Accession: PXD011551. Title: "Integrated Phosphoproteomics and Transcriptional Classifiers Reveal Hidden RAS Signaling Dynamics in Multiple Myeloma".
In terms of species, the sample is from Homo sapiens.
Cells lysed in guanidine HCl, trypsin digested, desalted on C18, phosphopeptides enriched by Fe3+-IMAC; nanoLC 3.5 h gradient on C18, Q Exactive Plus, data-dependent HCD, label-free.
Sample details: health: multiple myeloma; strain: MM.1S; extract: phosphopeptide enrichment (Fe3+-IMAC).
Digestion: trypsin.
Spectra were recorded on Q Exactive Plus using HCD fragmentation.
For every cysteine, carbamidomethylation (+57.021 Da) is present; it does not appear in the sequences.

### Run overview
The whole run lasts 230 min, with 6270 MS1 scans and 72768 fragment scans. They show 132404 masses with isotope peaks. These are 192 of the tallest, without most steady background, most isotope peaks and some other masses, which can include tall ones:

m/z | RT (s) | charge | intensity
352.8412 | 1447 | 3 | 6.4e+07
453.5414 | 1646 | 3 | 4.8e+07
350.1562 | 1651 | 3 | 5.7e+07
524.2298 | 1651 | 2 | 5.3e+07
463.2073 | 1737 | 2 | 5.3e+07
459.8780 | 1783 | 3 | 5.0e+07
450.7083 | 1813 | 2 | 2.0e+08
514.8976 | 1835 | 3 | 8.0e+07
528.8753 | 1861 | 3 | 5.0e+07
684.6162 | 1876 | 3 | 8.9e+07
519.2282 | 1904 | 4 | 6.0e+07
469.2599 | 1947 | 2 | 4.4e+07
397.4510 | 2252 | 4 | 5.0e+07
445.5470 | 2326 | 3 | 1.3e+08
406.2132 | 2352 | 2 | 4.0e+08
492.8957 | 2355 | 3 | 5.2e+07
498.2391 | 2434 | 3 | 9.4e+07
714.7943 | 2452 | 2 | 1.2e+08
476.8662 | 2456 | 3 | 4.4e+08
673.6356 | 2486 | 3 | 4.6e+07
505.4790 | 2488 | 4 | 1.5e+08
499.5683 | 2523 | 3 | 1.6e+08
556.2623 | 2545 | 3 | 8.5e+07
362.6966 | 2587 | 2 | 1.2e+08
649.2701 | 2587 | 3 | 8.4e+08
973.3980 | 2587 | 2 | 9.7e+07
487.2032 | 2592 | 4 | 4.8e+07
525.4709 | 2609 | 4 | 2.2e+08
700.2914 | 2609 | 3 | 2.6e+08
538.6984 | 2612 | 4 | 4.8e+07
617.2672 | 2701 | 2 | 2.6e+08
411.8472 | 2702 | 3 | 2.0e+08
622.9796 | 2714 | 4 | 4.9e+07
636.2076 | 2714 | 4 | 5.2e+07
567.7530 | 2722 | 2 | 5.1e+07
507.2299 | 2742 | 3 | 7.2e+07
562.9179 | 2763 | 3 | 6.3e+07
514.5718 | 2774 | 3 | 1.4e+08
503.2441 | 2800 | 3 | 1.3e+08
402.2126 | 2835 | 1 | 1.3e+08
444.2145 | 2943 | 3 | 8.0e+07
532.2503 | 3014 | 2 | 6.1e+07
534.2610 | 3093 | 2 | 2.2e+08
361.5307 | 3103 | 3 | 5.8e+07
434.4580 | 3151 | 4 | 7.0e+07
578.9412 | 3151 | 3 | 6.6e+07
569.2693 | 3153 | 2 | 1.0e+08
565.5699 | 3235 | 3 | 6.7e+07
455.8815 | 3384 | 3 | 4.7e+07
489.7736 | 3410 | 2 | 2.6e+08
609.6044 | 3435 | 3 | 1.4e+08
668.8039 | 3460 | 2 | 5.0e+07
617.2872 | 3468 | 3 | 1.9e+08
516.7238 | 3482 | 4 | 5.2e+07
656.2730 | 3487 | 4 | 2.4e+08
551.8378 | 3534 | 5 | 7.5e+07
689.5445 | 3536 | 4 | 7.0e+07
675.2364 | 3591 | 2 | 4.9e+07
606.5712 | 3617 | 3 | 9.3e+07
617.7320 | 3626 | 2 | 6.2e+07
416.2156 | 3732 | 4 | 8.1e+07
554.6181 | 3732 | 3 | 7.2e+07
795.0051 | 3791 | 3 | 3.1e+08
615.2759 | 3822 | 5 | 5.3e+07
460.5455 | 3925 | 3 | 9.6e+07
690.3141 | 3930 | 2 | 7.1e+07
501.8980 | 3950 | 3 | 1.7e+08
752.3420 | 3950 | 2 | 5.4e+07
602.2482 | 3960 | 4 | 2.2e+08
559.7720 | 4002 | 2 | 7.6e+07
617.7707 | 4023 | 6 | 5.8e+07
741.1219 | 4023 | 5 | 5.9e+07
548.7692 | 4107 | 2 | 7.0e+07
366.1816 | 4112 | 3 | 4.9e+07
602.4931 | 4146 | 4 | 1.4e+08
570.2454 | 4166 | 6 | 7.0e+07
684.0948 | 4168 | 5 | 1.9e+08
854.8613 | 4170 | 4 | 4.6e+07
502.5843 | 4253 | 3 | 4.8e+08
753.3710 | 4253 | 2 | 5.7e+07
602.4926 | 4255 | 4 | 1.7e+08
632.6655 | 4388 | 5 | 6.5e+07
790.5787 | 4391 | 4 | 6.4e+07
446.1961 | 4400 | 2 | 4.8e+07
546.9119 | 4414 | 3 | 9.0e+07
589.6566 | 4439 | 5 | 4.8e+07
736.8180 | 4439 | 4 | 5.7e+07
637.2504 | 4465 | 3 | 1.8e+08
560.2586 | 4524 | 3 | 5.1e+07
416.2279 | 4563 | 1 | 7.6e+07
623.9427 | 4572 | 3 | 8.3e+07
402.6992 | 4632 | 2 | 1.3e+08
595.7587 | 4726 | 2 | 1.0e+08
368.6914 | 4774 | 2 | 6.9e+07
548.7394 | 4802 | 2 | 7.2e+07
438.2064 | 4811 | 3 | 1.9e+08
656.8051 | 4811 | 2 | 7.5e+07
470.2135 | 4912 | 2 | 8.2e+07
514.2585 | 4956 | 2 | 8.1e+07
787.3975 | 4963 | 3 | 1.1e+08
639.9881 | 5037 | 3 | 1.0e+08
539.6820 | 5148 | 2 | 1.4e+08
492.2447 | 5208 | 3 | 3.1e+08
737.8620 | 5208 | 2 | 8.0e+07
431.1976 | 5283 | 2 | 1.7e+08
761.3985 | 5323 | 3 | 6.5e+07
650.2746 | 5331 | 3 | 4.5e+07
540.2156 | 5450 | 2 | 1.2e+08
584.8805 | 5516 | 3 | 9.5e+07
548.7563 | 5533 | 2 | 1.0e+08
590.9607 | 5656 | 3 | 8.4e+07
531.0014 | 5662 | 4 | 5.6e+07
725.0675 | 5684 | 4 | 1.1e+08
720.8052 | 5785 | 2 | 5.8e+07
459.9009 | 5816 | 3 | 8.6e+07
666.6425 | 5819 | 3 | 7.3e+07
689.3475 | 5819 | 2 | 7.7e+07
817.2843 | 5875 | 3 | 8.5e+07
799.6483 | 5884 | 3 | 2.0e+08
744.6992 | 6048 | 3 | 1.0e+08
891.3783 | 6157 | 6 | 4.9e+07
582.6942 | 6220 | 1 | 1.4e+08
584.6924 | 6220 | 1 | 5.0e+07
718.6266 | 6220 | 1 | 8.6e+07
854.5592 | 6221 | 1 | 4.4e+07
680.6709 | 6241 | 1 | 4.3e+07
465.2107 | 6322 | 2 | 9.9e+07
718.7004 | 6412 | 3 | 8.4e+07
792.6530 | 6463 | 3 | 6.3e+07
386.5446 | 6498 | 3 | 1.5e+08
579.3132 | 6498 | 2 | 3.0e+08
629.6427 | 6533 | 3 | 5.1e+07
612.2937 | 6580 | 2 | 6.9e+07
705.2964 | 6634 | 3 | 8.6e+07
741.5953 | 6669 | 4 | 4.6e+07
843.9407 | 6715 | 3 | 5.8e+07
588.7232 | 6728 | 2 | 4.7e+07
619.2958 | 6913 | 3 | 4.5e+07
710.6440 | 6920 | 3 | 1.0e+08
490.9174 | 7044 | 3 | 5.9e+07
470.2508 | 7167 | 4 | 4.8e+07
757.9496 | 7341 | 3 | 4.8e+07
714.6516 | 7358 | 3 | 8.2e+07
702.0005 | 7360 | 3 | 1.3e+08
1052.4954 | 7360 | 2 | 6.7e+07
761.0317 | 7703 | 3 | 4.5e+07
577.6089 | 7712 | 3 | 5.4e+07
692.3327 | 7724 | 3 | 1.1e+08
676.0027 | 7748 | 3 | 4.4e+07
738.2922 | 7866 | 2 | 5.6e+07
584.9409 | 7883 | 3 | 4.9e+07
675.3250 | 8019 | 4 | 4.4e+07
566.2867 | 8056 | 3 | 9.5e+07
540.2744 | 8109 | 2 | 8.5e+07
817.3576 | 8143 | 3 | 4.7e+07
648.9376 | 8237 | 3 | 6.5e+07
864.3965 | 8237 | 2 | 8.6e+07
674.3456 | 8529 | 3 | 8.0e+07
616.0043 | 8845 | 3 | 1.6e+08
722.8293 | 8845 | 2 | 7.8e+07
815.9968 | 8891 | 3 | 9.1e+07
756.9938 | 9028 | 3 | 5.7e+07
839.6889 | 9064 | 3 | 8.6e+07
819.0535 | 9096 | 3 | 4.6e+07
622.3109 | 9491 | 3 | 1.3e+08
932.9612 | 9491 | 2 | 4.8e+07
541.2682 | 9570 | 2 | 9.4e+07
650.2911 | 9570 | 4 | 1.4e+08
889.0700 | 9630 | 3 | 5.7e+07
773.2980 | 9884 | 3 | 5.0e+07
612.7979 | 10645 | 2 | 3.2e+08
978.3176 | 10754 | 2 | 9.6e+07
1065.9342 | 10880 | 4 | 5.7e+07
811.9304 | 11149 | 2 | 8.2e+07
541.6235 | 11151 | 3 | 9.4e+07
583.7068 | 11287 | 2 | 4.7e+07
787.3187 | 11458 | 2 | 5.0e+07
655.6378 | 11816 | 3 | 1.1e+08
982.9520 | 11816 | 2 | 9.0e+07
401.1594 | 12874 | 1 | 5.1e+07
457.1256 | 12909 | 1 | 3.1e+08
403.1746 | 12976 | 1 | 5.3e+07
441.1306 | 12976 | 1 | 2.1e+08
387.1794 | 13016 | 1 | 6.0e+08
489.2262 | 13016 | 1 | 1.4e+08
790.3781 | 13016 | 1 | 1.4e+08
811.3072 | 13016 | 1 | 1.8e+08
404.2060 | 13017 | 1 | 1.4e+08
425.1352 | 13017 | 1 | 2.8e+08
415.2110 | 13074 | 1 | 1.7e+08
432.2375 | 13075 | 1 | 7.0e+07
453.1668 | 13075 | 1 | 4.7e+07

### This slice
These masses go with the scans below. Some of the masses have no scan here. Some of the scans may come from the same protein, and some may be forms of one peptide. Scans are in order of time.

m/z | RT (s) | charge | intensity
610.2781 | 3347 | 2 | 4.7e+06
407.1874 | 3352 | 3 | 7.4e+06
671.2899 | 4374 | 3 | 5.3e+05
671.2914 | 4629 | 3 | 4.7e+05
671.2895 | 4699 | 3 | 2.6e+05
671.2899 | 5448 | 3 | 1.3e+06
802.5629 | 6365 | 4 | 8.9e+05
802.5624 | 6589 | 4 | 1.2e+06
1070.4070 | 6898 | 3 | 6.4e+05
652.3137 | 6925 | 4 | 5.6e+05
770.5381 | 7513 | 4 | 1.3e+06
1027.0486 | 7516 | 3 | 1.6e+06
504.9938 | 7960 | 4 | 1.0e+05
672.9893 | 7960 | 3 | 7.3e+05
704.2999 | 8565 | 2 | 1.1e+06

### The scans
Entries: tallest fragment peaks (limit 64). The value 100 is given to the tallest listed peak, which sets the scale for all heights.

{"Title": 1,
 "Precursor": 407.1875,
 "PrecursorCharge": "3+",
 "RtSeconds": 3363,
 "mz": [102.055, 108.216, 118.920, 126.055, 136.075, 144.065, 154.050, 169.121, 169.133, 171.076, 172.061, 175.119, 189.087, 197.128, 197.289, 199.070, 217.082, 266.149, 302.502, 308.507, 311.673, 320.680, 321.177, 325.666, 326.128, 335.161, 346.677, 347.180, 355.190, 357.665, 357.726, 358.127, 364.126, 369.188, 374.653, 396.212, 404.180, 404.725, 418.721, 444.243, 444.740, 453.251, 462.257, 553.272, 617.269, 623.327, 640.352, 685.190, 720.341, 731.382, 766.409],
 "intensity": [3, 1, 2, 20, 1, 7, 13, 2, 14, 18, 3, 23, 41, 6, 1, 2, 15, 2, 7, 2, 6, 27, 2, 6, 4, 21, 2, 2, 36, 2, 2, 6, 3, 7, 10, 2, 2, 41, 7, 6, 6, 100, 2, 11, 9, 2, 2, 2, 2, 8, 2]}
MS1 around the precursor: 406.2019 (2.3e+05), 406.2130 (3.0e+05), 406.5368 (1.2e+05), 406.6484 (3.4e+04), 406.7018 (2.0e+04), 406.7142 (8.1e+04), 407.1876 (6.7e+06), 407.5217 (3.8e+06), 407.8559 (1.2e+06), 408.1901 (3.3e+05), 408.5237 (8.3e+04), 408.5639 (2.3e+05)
Proposed peptides:
- SEPVS[+79.9663]PPRDR | 0.99
Matched peaks:
- y(8)-H3PO4++, 453.251
- y(7)-H3PO4++, 404.725
- a(2), 189.087
- y(6)-H3PO4++, 355.190
- y(5)++, 320.680
- y(1), 175.119
- y(8)+++, 335.161
- b(2), 217.082
- PV-CO internal, 169.133
- PRD internal, 369.188
- PV internal, 197.128
- y(5)-H2O++, 311.673
- imm. E, 102.055
- PVS[+79.9663] internal, 364.126
- y(5)-NH3, 623.327
- y(6)++, 404.180
- y(5), 640.352
- b(2)-H2O, 199.070

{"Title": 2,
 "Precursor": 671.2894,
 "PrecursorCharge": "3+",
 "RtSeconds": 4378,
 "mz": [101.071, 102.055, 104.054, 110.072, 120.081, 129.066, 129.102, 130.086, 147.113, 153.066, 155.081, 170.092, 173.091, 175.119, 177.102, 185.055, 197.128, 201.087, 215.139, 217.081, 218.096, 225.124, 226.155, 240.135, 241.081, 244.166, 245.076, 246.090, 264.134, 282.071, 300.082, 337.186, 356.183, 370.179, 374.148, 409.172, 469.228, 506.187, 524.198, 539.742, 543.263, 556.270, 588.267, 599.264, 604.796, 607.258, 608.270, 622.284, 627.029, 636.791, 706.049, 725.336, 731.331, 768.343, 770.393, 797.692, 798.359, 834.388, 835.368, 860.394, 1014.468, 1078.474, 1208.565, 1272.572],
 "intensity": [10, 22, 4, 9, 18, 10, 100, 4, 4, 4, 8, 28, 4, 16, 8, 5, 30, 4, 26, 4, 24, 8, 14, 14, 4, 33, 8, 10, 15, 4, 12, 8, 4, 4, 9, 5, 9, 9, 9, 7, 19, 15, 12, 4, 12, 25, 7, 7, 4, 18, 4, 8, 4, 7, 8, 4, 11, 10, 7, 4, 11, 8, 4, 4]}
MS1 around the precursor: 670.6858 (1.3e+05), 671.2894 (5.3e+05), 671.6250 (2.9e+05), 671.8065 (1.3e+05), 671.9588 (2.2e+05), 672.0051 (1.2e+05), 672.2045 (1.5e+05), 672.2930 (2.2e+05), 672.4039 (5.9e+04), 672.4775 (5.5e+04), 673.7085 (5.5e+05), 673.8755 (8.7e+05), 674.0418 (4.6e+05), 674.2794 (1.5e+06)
Proposed peptides:
- NMQAKS[+79.9663]PPPM[+15.9949]NLGM[+15.9949]NNR | 0.99
Matched peaks:
- y(5), 607.258
- a(2), 218.096
- y(5)-CH4SO, 543.263
- y(11)++, 636.791
- y(1), 175.119
- y(10)-CH4SO++, 556.270
- y(11)-CH4SO++, 604.796
- y(10)++, 588.267
- y(7), 834.388
- b(2), 246.090
- imm. Q, 101.071
- b(3), 374.148
- y(9), 1078.474
- y(7)-CH4SO, 770.393
- y(9)++, 539.742
- b(7)-H3PO4++, 370.179
- imm. M, 104.054
- y(11), 1272.572

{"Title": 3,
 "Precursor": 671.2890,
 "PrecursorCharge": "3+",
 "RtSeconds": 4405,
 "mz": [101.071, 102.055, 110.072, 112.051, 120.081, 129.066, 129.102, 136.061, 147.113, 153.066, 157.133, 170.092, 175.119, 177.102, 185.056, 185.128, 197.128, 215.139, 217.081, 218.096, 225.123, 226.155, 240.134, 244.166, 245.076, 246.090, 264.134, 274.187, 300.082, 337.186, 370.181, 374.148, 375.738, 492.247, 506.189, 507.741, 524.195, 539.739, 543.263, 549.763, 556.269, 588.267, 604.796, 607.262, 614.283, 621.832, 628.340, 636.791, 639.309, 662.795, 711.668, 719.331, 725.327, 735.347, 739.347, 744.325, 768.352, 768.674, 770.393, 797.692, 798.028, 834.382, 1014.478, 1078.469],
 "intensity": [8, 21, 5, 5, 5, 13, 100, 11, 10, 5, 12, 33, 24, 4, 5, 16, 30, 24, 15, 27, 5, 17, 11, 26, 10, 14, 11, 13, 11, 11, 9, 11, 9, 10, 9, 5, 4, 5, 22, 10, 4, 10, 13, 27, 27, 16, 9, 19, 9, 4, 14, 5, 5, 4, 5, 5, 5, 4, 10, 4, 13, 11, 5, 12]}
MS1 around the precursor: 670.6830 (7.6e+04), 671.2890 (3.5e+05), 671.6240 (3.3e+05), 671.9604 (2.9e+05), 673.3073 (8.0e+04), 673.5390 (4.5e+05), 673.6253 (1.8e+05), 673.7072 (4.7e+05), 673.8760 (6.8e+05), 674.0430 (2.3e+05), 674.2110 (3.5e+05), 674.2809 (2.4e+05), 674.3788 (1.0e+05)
Same precursor as scan 2 and at about the same time. The peaks in common include scan 2's b(3), y(1), y(5), y(7), y(9), y(9)++, y(10)++ and y(11)++.
Proposed peptides:
- NMQAKS[+79.9663]PPPM[+15.9949]NLGM[+15.9949]NNR | 0.99
Matched peaks:
- y(5), 607.262
- a(2), 218.096
- y(1), 175.119
- y(5)-CH4SO, 543.263
- y(11)++, 636.791
- b(2), 246.090
- y(11)-CH4SO++, 604.796
- y(9), 1078.469
- y(7), 834.382
- b(3), 374.148
- y(7)-CH4SO, 770.393
- y(10)++, 588.267
- b(7)-H3PO4++, 370.181
- imm. Q, 101.071
- y(9)-CH4SO, 1014.478
- b(7)-H3PO4, 739.347
- y(9)-CH4SO++, 507.741
- y(9)++, 539.739
- y(13)-H3PO4++, 735.347
- y(10)-CH4SO++, 556.269

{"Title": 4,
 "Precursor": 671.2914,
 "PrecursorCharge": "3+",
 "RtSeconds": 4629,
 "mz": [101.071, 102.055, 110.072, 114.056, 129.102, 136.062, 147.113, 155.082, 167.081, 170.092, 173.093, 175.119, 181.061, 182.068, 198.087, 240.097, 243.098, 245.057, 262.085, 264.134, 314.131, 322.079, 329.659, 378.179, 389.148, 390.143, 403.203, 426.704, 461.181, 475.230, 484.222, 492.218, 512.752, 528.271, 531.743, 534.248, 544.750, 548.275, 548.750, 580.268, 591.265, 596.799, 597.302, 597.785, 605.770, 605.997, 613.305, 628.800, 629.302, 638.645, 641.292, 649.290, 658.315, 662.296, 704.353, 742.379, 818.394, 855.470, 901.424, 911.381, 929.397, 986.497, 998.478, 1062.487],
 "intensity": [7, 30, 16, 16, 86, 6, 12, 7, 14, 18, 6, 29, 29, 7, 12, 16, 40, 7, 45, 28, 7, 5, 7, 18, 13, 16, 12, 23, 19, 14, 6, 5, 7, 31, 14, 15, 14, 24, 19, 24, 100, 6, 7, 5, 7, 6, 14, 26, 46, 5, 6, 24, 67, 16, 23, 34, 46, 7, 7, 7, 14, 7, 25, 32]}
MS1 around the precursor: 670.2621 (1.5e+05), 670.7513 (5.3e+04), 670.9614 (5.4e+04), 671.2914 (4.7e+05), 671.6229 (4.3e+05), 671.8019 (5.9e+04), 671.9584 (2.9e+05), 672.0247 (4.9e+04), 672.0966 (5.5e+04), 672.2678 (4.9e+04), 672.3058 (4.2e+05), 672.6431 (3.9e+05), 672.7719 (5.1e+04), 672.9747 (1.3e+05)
Proposed peptides:
- NM[+15.9949]QAKS[+79.9663]PPPM[+15.9949]NLGMNNR | 0.99
Matched peaks:
- y(5), 591.265
- y(7), 818.394
- b(2), 262.085
- y(9), 1062.487
- y(1), 175.119
- y(11)++, 628.800
- y(9)-CH4SO, 998.478
- y(10)++, 580.268
- y(10)-CH4SO++, 548.275
- y(6), 704.353
- b(8)-H3PO4++, 426.704
- b(4), 461.181
- b(10)-H3PO4++, 548.750
- b(7)-H3PO4++, 378.179
- b(3), 390.143
- y(4), 534.248
- y(9)++, 531.743
- b(9)-H3PO4++, 475.230
- b(2)-CH4SO, 198.087
- y(3), 403.203
- y(8)-CH4SO, 901.424
- b(11)-H3PO4++, 605.770
- y(11)-CH4SO++ M+1, 597.302
- imm. Q, 101.071
- b(2)-NH3, 245.057
- y(11)-CH4SO++, 596.799

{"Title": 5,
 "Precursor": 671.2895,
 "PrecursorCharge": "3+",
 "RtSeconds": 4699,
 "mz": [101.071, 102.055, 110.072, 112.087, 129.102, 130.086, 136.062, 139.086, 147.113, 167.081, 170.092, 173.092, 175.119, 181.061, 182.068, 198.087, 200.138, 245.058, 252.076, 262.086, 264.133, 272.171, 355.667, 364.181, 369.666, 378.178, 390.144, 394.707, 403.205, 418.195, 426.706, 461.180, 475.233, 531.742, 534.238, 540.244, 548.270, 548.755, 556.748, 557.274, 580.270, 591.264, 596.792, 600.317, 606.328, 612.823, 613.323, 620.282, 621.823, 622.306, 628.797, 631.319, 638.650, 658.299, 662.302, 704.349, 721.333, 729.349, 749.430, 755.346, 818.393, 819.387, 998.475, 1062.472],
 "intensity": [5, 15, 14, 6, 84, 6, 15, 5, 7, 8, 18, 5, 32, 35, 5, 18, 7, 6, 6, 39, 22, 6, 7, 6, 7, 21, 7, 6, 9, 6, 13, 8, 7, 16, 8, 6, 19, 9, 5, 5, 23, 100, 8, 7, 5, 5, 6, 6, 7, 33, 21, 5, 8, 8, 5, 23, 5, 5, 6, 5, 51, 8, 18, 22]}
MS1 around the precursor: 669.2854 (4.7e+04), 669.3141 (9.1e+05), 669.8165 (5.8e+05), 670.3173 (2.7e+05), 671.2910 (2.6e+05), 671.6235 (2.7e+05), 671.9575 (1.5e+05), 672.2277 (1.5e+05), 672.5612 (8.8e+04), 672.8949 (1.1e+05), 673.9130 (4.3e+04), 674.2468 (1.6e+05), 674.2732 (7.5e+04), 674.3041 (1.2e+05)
The same precursor as scan 4. Recurring here: scan 4's y(3), y(5), y(6), y(7), y(9), y(9)++, y(10)++ and y(11)++.
Proposed peptides:
- NM[+15.9949]QAKS[+79.9663]PPPM[+15.9949]NLGMNNR | 0.99
Matched peaks:
- y(5), 591.264
- y(7), 818.393
- b(2), 262.086
- y(1), 175.119
- y(6), 704.349
- y(10)++, 580.270
- y(9), 1062.472
- y(11)++, 628.797
- b(7)-H3PO4++, 378.178
- y(10)-CH4SO++, 548.270
- y(9)-CH4SO, 998.475
- b(2)-CH4SO, 198.087
- y(9)++, 531.742
- b(8)-H3PO4++, 426.706
- y(3), 403.205
- b(10)-H3PO4++, 548.755
- b(4), 461.180
- b(6)-H3PO4, 658.299
- b(3), 390.144
- b(9)-H3PO4++, 475.233
- AK internal, 200.138
- imm. R-NH3, 112.087
- b(2)-NH3, 245.058
- y(11)-NH3++, 620.282
- b(7)-H3PO4, 755.346
- imm. Q, 101.071

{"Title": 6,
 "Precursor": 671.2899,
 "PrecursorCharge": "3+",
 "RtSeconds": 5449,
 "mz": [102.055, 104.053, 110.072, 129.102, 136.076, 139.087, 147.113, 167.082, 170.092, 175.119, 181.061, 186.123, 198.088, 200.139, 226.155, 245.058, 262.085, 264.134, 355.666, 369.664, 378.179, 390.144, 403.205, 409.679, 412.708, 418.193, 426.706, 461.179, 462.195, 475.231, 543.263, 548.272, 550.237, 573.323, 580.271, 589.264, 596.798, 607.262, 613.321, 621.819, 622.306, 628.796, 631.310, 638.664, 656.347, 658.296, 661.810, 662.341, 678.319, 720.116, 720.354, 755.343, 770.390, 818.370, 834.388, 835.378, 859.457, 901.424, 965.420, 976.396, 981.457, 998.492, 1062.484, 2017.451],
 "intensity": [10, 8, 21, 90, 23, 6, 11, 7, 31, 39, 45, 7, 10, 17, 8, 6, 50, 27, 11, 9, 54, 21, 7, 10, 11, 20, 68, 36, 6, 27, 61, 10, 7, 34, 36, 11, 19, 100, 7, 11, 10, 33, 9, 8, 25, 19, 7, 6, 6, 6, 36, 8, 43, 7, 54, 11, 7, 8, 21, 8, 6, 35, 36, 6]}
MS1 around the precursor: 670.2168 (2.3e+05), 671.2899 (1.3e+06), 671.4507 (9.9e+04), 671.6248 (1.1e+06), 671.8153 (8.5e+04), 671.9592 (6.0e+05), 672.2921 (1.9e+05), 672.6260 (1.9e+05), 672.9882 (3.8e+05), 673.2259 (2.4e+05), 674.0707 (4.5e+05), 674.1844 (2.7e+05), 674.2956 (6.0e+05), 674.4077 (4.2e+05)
The same precursor as scan 5, but 13 min later. A modification may sit on another residue here, which would move the fragments between the two sites. Shared peaks include that scan's b(2), b(3), b(4), y(1), y(3), y(9), y(10)++ and y(11)++.
Proposed peptides:
- NM[+15.9949]QAKS[+79.9663]PPPMNLGM[+15.9949]NNR | 0.99
Matched peaks:
- y(5), 607.262
- b(8)-H3PO4++, 426.706
- y(5)-CH4SO, 543.263
- b(7)-H3PO4++, 378.179
- y(7), 834.388
- b(2), 262.085
- y(7)-CH4SO, 770.390
- y(1), 175.119
- b(4), 461.179
- y(10)++, 580.271
- y(9), 1062.484
- y(11)++, 628.796
- b(9)-H3PO4++, 475.231
- y(6)-CH4SO, 656.347
- b(3), 390.144
- y(11)-CH4SO++, 596.798
- b(6)-H3PO4, 658.296
- AK internal, 200.139
- b(2)-CH4SO, 198.088
- y(10)-CH4SO++, 548.272
- b(7)-H3PO4, 755.343
- imm. M, 104.053
- y(4), 550.237
- y(3), 403.205
- b(2)-NH3, 245.058

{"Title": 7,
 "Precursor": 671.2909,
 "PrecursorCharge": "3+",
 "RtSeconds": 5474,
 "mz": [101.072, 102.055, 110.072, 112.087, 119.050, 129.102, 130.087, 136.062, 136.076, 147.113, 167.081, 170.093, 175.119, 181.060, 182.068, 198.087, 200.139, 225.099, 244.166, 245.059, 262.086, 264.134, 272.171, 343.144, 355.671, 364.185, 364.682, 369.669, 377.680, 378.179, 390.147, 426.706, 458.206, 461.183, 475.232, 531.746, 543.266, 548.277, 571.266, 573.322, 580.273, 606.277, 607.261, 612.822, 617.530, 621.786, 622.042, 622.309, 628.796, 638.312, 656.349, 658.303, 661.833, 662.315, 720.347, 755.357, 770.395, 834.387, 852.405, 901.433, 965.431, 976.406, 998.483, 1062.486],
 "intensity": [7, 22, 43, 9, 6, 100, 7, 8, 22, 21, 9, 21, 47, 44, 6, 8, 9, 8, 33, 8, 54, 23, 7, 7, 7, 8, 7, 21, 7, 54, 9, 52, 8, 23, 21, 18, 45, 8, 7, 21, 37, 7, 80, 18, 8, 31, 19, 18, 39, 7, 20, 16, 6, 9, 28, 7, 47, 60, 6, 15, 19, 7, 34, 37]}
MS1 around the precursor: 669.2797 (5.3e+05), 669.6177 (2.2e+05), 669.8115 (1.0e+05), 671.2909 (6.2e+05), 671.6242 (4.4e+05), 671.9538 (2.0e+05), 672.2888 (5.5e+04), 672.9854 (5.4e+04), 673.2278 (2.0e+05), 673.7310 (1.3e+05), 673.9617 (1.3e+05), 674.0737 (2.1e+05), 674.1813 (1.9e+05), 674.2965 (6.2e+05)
The same precursor as scan 4, but 14 min later. A modification may sit on another residue here, which would move the fragments between the two sites. Recurring here: that scan's b(2), b(3), b(4), y(1), y(9), y(9)++, y(10)++ and y(11)++.
Proposed peptides:
- NM[+15.9949]QAKS[+79.9663]PPPMNLGM[+15.9949]NNR | 0.99
Matched peaks:
- y(5), 607.261
- y(7), 834.387
- b(7)-H3PO4++, 378.179
- b(2), 262.086
- b(8)-H3PO4++, 426.706
- y(1), 175.119
- y(7)-CH4SO, 770.395
- y(5)-CH4SO, 543.266
- y(11)++, 628.796
- y(10)++, 580.273
- y(9), 1062.486
- y(9)-CH4SO, 998.483
- y(6), 720.347
- b(4), 461.183
- b(9)-H3PO4++, 475.232
- y(6)-CH4SO, 656.349
- y(8), 965.431
- y(9)++, 531.746
- b(6)-H3PO4, 658.303
- y(8)-CH4SO, 901.433
- imm. R-NH3, 112.087
- AK internal, 200.139
- b(3), 390.147
- y(10)-CH4SO++, 548.277
- b(2)-NH3, 245.059
- b(2)-CH4SO, 198.087
- b(7)-H3PO4, 755.357
- imm. Q, 101.072
- PMN internal, 343.144
- b(5)-H2O, 571.266
- b(8)-H3PO4, 852.405

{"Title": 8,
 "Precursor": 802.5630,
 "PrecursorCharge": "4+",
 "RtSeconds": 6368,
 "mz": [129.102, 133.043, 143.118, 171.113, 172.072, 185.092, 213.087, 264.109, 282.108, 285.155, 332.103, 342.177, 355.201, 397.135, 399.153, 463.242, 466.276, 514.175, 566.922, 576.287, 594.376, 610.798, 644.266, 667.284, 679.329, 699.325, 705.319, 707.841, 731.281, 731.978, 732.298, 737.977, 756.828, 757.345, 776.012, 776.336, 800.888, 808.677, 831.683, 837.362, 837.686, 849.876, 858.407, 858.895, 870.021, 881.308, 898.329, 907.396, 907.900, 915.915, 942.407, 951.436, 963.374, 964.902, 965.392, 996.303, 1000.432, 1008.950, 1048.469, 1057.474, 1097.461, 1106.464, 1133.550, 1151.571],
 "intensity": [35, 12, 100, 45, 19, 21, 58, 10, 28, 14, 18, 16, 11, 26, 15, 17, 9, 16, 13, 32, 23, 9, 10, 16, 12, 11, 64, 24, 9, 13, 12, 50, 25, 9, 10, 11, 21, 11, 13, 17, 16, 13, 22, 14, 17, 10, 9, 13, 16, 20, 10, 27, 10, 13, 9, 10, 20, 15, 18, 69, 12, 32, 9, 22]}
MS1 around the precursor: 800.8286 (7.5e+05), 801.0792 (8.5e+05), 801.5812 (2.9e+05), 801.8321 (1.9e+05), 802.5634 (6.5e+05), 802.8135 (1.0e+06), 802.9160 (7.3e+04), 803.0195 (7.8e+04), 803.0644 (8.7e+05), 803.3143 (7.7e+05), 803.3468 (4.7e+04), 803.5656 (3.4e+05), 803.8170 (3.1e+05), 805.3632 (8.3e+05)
Proposed peptides:
- GLNGCDS[+79.9663]PDPDADDSVGHS[+79.9663]PESEDKYRK | 0.99
Matched peaks:
- a(2), 143.118
- y(19)-H3PO4++, 1057.474
- PD internal, 213.087
- y(19)+++, 737.977
- b(2), 171.113
- y(1)-H2O, 129.102
- y(19)++, 1106.464
- y(9)++, 576.287
- y(17)-H3PO4++, 951.436
- y(12)++, 756.828
- y(12)-H3PO4++, 707.841
- y(4), 594.376
- y(15)-H3PO4++, 858.407
- y(9), 1151.571
- y(14)-H3PO4++, 800.888
- PD-CO internal, 185.092
- y(16)-H3PO4++, 915.915
- y(17)++, 1000.432
- NG internal, 172.072
- NGC internal, 332.103
- y(7)++, 463.242
- y(15)++ M+1, 907.900
- PDADD internal, 514.175
- b(4), 342.177
- y(17)+++, 667.284
- y(18)-H3PO4++, 1008.950
- DPDA internal, 399.153
- b(3), 285.155
- y(15)++, 907.396
- y(14)++, 849.876
- y(16)++, 964.902
- y(14)+++, 566.922
- imm. C(cam), 133.043
- y(11)-H3PO4++, 679.329
- y(19)-H2O++, 1097.461
- y(21)+++, 808.677
- y(5)++, 355.201
- b(9), 996.303
- y(10)-H3PO4++, 610.798
- b(9)-H3PO4, 898.329
- y(9)-H2O, 1133.550
- y(3), 466.276

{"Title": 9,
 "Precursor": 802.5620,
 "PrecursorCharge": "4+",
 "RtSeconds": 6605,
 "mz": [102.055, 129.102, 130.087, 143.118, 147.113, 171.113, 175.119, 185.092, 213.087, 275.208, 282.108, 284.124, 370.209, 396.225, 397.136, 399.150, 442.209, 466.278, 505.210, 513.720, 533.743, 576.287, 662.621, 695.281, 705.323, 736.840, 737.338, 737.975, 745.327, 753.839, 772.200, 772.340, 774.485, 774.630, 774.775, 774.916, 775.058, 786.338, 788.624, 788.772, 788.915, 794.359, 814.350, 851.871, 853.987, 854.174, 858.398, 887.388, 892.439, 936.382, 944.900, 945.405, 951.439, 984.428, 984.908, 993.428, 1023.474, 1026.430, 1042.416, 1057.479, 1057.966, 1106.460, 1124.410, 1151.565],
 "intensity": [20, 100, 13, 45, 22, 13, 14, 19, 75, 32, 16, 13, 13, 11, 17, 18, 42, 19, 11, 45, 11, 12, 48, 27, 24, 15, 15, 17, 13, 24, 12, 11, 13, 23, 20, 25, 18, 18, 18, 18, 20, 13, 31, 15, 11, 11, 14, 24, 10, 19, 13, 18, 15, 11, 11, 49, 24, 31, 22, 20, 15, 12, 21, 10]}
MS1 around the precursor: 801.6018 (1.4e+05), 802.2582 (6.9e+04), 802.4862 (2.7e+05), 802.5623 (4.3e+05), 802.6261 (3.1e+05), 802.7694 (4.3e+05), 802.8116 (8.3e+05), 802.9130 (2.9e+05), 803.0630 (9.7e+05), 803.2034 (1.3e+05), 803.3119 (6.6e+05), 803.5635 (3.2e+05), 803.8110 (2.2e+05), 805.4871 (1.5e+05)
Proposed peptides:
- KGLNGCDS[+79.9663]PDPDADDSVGHS[+79.9663]PESEDKYR | 0.50
- KGLNGCDS[+79.9663]PDPDADDS[+79.9663]VGHSPESEDKYR | 0.35
Matched peaks, assuming the first:
- y(18)-H3PO4++, 993.428
- b(10)-H3PO4++, 513.720
- b(8)-H3PO4, 814.350
- b(10)-H3PO4, 1026.430
- y(18)+++, 695.281
- y(16)-H3PO4++, 887.388
- y(8), 1023.474
- y(18)++, 1042.416
- b(10), 1124.410
- imm. E, 102.055
- y(3), 466.278
- y(16)++, 936.382
- DPDA internal, 399.150
- y(17)-H3PO4++ M+1, 945.405
- y(13)-H3PO4++ M+1, 737.338
- y(15)-H3PO4++, 851.871
- y(13)-H3PO4++, 736.840
- y(1), 175.119
- y(14)-H3PO4++, 794.359
- b(7), 745.327
- PDA internal, 284.124
- y(17)-H3PO4++, 944.900
- b(4)-NH3, 396.225

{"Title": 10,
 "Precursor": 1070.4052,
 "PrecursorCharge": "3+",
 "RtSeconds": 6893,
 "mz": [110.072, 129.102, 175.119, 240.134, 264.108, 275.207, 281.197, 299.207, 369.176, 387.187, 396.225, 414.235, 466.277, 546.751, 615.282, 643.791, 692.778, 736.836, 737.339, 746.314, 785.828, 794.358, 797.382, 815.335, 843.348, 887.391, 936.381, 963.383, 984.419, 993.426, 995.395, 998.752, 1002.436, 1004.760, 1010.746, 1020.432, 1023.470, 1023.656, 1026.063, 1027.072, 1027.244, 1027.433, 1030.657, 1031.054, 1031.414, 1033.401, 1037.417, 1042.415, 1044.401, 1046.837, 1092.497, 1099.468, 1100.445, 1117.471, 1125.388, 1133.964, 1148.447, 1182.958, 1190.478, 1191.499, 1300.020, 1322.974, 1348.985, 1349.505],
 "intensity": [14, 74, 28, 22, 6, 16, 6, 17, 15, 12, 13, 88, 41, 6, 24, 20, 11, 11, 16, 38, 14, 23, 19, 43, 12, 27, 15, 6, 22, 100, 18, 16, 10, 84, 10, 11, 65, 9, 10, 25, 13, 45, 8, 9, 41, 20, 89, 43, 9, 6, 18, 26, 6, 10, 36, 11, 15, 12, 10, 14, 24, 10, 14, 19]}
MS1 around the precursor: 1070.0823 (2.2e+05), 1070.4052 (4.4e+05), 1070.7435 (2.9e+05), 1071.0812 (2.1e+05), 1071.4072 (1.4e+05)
Proposed peptides:
- KGLN[+0.9840]GCDS[+79.9663]PDPDADDSVGHS[+79.9663]PESEDKYR picked at isotope +1 | 0.90
Matched peaks:
- y(18)-H3PO4++, 993.426
- precursor-H3PO4+++, 1037.417
- b(4), 414.235
- y(8), 1023.470
- b(8)-H3PO4, 815.335
- y(18)++, 1042.415
- y(3), 466.277
- b(7), 746.314
- b(10), 1125.388
- y(1), 175.119
- y(16)-H3PO4++, 887.391
- y(20)-H3PO4++, 1099.468
- y(10)-H3PO4++, 615.282
- y(14)-H3PO4++, 794.358
- y(11)-H3PO4++, 643.791
- y(18)-H2O++, 1033.401
- y(6), 797.382
- y(9)-H3PO4, 1092.497
- b(3), 299.207
- y(13)-H3PO4++ M+1, 737.339
- y(16)++, 936.381
- y(20)++, 1148.447
- y(13)++, 785.828
- y(24)-H3PO4++, 1348.985
- imm. H, 110.072
- b(4)-H2O, 396.225
- y(21)-H3PO4++, 1182.958
- y(14)++, 843.348
- y(11)++, 692.778
- y(13)-H3PO4++, 736.836
- y(9), 1190.478
- b(25)-H3PO4++, 1322.974
- b(20)-H3PO4++, 1044.401
- y(9)-H3PO4++, 546.751
- b(3)-H2O, 281.197

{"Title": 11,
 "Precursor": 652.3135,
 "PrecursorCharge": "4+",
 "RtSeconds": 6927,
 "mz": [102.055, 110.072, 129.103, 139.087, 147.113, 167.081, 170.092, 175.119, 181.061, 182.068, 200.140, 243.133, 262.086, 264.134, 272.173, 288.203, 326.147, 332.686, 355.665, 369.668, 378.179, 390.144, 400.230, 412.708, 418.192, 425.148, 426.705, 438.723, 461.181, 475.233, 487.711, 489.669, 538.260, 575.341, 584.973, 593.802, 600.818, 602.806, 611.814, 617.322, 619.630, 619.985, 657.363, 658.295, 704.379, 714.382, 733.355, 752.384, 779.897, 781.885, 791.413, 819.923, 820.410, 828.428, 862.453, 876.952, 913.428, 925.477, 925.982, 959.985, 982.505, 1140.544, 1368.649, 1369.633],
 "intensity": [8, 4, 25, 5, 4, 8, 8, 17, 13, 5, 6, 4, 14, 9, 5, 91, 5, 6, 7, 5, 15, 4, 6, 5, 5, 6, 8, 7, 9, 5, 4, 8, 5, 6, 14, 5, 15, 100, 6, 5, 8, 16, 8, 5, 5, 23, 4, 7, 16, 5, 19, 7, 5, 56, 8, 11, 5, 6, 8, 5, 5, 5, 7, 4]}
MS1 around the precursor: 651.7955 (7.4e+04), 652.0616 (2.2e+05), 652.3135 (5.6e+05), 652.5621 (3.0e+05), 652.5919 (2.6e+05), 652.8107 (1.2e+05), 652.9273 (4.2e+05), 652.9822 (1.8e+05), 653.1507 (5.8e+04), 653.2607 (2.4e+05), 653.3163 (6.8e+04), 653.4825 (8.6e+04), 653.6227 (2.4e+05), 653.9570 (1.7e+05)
Proposed peptides:
- NM[+15.9949]QAKS[+79.9663]PPPMNLGMNNRKPDLR picked at isotope +1 | 0.99
Matched peaks:
- y(2), 288.203
- y(14)++, 828.428
- y(12)++, 714.382
- y(1), 175.119
- y(13)++, 779.897
- b(7)-H3PO4++, 378.179
- y(10)++, 600.818
- y(15)+++, 584.973
- b(2), 262.086
- y(15)++, 876.952
- b(4), 461.181
- y(16)++ M+1, 925.982
- b(8)-H3PO4++, 426.705
- y(11)++, 657.363
- AK internal, 200.140
- y(16)++, 925.477
- y(16)+++, 617.322
- y(17)-H3PO4++, 959.985
- b(9)-H3PO4++, 475.233
- b(6)-H3PO4, 658.295
- b(3)-CH4SO, 326.147
- b(3), 390.144

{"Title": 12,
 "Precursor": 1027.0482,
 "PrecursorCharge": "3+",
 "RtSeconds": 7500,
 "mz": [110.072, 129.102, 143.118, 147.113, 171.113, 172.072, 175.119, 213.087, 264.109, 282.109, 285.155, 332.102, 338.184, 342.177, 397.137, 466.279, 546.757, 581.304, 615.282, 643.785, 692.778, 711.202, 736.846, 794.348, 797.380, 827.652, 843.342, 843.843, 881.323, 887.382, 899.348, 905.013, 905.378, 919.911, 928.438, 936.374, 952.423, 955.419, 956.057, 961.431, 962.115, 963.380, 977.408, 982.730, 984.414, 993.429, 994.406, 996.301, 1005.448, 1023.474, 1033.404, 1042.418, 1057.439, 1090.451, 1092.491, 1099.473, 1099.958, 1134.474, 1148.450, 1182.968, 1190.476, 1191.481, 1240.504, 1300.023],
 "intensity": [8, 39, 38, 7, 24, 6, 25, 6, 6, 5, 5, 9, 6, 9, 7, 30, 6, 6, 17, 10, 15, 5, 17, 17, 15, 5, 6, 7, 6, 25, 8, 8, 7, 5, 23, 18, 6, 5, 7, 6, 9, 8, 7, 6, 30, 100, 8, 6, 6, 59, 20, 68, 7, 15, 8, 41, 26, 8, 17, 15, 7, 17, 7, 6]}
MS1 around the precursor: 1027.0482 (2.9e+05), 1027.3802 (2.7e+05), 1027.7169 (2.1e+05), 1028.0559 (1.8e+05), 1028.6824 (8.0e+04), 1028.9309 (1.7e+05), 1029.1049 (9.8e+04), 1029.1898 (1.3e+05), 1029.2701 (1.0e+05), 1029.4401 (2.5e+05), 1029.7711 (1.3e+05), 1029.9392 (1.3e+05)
Against scan 8, the neutral mass is about 128.10 Da lighter. Shared peaks include that scan's b(2), b(3), b(4) and b(9). Shifted by that mass, divided by the ion's charge: that scan's y(3) to 338.184 (y(2) here), y(4) to 466.279 (y(3) here), y(9) to 1023.474 (y(8) here), y(12)++ to 692.778 (y(11)++ here), y(15)++ to 843.342 (y(14)++ here).
Proposed peptides:
- GLNGCDS[+79.9663]PDPDADDSVGHS[+79.9663]PESEDKYR | 0.99
Matched peaks:
- y(18)-H3PO4++, 993.429
- y(18)++, 1042.418
- y(8), 1023.474
- y(20)-H3PO4++, 1099.473
- a(2), 143.118
- y(3), 466.279
- y(16)-H3PO4++, 887.382
- y(1), 175.119
- b(2), 171.113
- y(18)-H2O++, 1033.404
- y(16)++, 936.374
- y(20)++, 1148.450
- y(14)-H3PO4++, 794.348
- y(10)-H3PO4++, 615.282
- y(13)-H3PO4++, 736.846
- y(11)++, 692.778
- y(6), 797.380
- y(21)-H3PO4++, 1182.968
- y(11)-H3PO4++, 643.785
- NGC internal, 332.102
- b(4), 342.177
- y(9)-H3PO4, 1092.491
- imm. H, 110.072
- y(14)++ M+1, 843.843
- y(9), 1190.476
- y(2), 338.184
- y(4), 581.304
- y(14)++, 843.342
- PD internal, 213.087
- NG internal, 172.072
- y(9)-H3PO4++, 546.757
- b(9), 996.301
- b(3), 285.155

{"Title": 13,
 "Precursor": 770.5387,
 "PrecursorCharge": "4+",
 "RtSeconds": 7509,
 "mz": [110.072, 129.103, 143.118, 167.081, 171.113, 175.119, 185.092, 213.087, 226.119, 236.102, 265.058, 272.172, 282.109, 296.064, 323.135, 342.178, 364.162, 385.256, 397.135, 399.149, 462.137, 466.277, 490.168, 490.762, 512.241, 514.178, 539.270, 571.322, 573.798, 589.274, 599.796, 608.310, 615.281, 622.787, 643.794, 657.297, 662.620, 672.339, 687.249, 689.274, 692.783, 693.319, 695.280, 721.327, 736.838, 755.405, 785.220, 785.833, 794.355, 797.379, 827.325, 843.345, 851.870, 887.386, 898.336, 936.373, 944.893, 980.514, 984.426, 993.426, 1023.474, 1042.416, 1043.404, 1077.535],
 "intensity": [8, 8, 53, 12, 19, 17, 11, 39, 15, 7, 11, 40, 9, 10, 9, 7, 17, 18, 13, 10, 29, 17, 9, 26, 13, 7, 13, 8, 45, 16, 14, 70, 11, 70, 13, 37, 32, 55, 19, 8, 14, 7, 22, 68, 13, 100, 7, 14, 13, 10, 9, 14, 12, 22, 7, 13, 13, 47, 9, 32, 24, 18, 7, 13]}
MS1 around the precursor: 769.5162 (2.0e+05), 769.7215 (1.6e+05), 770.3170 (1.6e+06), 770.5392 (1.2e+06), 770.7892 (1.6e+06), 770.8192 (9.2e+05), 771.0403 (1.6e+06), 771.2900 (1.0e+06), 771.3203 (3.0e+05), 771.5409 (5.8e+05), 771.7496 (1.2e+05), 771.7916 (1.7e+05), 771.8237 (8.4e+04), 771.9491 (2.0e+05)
Same neutral mass as scan 12, at another charge and at about the same time. Recurring here: that scan's y(1), y(3), y(6), y(8), y(11)++, y(14)++, y(16)++ and y(18)++.
Proposed peptides:
- GLNGCDS[+79.9663]PDPDADDSVGHS[+79.9663]PESEDKYR | 0.99
Matched peaks:
- a(2), 143.118
- y(18)-H3PO4++, 993.426
- y(8), 1023.474
- y(16)-H3PO4++, 887.386
- y(18)+++, 695.280
- b(2), 171.113
- y(18)++, 1042.416
- y(1), 175.119
- y(3), 466.277
- y(14)++, 843.345
- y(11)++, 692.783
- y(13)++, 785.833
- y(17)-H3PO4++, 944.893
- y(11)-H3PO4++, 643.794
- y(8)++, 512.241
- y(14)-H3PO4++, 794.355
- y(13)-H3PO4++, 736.838
- y(16)++, 936.373
- y(15)-H3PO4++, 851.870
- y(10)-H3PO4++, 615.281
- y(6), 797.379
- DPDA internal, 399.149
- imm. H, 110.072
- PDADD internal, 514.178
- b(9)-H3PO4, 898.336
- b(4), 342.178
- y(5)-NH3, 693.319

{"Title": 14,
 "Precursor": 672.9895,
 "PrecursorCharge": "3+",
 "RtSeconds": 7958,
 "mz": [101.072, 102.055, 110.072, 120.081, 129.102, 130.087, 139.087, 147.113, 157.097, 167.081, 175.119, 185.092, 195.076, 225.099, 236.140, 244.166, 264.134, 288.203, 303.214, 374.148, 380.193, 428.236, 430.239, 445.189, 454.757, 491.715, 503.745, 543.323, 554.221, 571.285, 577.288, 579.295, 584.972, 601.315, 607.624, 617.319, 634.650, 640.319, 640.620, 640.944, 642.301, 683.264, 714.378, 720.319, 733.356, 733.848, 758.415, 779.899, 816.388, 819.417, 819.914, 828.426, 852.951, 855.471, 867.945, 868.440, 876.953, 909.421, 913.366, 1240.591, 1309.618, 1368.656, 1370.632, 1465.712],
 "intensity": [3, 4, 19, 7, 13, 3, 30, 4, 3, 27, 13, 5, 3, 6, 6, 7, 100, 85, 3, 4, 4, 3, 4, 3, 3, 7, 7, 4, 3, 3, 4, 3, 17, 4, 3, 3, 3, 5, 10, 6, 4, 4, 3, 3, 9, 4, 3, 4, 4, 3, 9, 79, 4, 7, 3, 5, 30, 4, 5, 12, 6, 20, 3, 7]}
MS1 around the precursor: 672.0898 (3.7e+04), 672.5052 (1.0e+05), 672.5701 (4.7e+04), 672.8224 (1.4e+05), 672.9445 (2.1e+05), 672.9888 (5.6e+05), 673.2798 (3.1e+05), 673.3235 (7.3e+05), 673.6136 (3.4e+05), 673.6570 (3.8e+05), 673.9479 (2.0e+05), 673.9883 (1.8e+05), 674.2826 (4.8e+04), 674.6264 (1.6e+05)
Proposed peptides:
- S[+79.9663]PPPMNLGMNNRKPDLR | 0.90
Matched peaks:
- b(3)-H3PO4, 264.134
- y(2), 288.203
- y(14)++, 828.426
- y(15)++, 876.953
- b(2)-H3PO4, 167.081
- y(15)+++, 584.972
- y(1), 175.119
- y(14)-NH3++, 819.914
- y(15)-NH3++, 868.440
- b(15)-H3PO4++, 816.388
- y(13)++, 779.899
- y(12)++, 714.378
- y(14)-H2O++, 819.417
- y(16)+++, 617.319
- y(15)-H2O++, 867.945

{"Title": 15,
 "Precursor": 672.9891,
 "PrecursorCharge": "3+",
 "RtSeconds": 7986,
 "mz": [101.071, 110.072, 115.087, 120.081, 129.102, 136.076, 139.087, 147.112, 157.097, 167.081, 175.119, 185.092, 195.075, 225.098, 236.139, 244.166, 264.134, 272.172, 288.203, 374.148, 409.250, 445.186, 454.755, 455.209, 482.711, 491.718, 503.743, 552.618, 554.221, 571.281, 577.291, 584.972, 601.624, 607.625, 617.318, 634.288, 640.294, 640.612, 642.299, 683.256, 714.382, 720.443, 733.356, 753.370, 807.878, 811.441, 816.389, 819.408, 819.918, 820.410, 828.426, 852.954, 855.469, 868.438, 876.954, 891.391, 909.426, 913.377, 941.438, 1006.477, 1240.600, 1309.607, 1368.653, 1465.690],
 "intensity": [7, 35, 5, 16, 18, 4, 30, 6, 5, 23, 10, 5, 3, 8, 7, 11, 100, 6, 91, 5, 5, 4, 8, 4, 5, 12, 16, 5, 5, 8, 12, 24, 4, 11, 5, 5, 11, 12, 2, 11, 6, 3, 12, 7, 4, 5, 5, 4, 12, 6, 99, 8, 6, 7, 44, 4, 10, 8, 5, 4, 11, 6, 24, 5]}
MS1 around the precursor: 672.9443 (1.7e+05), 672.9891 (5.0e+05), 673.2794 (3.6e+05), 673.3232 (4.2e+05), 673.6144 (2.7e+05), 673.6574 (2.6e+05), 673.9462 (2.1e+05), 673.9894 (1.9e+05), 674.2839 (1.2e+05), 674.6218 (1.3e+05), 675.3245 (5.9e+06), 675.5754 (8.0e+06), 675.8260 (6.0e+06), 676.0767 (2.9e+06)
The same precursor as scan 14 and at about the same time. Shared peaks include that scan's y(1), y(2), y(12)++, y(14)++, y(15)++, y(15)+++ and y(16)+++.
Proposed peptides:
- S[+79.9663]PPPMNLGMNNRKPDLR | 0.90
Matched peaks:
- b(3)-H3PO4, 264.134
- y(14)++, 828.426
- y(2), 288.203
- y(15)++, 876.954
- y(15)+++, 584.972
- b(2)-H3PO4, 167.081
- y(14)-NH3++, 819.918
- y(1), 175.119
- y(15)-NH3++, 868.438
- y(12)++, 714.382
- y(16)+++, 617.318
- b(15)-H3PO4++, 816.389
- y(14)+++, 552.618

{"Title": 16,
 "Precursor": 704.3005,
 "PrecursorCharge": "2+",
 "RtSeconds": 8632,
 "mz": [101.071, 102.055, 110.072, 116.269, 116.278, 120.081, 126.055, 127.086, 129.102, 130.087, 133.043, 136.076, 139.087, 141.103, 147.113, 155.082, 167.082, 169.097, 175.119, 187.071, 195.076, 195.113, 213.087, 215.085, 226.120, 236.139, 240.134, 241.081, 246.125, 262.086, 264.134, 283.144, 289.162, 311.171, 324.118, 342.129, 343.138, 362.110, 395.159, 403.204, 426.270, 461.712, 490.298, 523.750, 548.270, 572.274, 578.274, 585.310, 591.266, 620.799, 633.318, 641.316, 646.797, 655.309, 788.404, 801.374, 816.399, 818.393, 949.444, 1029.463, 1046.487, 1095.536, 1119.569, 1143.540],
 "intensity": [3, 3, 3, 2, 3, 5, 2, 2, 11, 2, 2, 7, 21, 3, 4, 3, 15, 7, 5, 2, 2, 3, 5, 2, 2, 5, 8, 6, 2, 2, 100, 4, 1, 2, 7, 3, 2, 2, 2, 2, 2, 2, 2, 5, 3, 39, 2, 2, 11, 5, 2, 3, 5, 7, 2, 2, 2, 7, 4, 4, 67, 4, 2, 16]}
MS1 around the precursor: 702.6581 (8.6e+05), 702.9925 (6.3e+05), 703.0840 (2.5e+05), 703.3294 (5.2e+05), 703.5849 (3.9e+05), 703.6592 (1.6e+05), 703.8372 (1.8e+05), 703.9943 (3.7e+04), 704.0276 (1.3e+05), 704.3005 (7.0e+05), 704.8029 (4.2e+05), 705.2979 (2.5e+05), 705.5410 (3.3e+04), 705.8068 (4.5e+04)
Compared with scan 15, the neutral mass is about 609.36 Da lighter. Recurring here: scan 15's y(1). Moved by the same mass, divided by the ion's charge: scan 15's y(14)++ to 523.750 (y(9)++ here), y(15)++ to 572.274 (y(10)++ here).
Proposed peptides:
- S[+79.9663]PPPMNLGMNNR | 0.99
Matched peaks:
- b(3)-H3PO4, 264.134
- y(9), 1046.487
- y(10)++, 572.274
- y(10), 1143.540
- b(2)-H3PO4, 167.082
- y(5), 591.266
- y(7), 818.393
- precursor-H3PO4++, 655.309
- y(1), 175.119
- y(9)++, 523.750
- y(11)++, 620.799
- y(9)-NH3, 1029.463
- PP internal, 195.113
- b(3), 362.110
- y(3), 403.204
- y(7)-NH3, 801.374
- y(2), 289.162

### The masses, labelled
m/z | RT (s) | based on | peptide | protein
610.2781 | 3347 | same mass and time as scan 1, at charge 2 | SEPVS[+79.9663]PPRDR | MEF2C
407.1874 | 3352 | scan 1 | SEPVS[+79.9663]PPRDR | MEF2C
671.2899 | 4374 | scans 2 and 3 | NMQAKS[+79.9663]PPPM[+15.9949]NLGM[+15.9949]NNR | MEF2C
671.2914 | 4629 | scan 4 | NM[+15.9949]QAKS[+79.9663]PPPM[+15.9949]NLGMNNR | MEF2C
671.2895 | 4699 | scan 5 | NM[+15.9949]QAKS[+79.9663]PPPM[+15.9949]NLGMNNR | MEF2C
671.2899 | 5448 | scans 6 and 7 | NM[+15.9949]QAKS[+79.9663]PPPMNLGM[+15.9949]NNR | MEF2C
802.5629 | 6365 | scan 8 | GLNGCDS[+79.9663]PDPDADDSVGHS[+79.9663]PESEDKYRK | MEF2C
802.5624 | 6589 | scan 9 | KGLNGCDS[+79.9663]PDPDADDSVGHS[+79.9663]PESEDKYR (site uncertain) | MEF2C
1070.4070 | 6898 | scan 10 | KGLN[+0.9840]GCDS[+79.9663]PDPDADDSVGHS[+79.9663]PESEDKYR picked at isotope +1 | MEF2C
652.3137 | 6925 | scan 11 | NM[+15.9949]QAKS[+79.9663]PPPMNLGMNNRKPDLR picked at isotope +1 | MEF2C
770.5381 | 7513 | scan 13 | GLNGCDS[+79.9663]PDPDADDSVGHS[+79.9663]PESEDKYR | MEF2C
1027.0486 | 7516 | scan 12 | GLNGCDS[+79.9663]PDPDADDSVGHS[+79.9663]PESEDKYR | MEF2C
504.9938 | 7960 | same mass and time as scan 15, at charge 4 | S[+79.9663]PPPMNLGMNNRKPDLR | MEF2C
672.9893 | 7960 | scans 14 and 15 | S[+79.9663]PPPMNLGMNNRKPDLR | MEF2C
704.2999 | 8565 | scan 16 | S[+79.9663]PPPMNLGMNNR | MEF2C

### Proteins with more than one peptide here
- Scans 1, 2, 3, 4, 5, 6, 7, 8, 9, 10, 11, 12, 13, 14, 15 and 16: 8 peptides of Myocyte-specific enhancer factor 2C (MEF2C, Q06413). These scans cover residues 91-119, 235-256 and 392-401 of its 473 residues.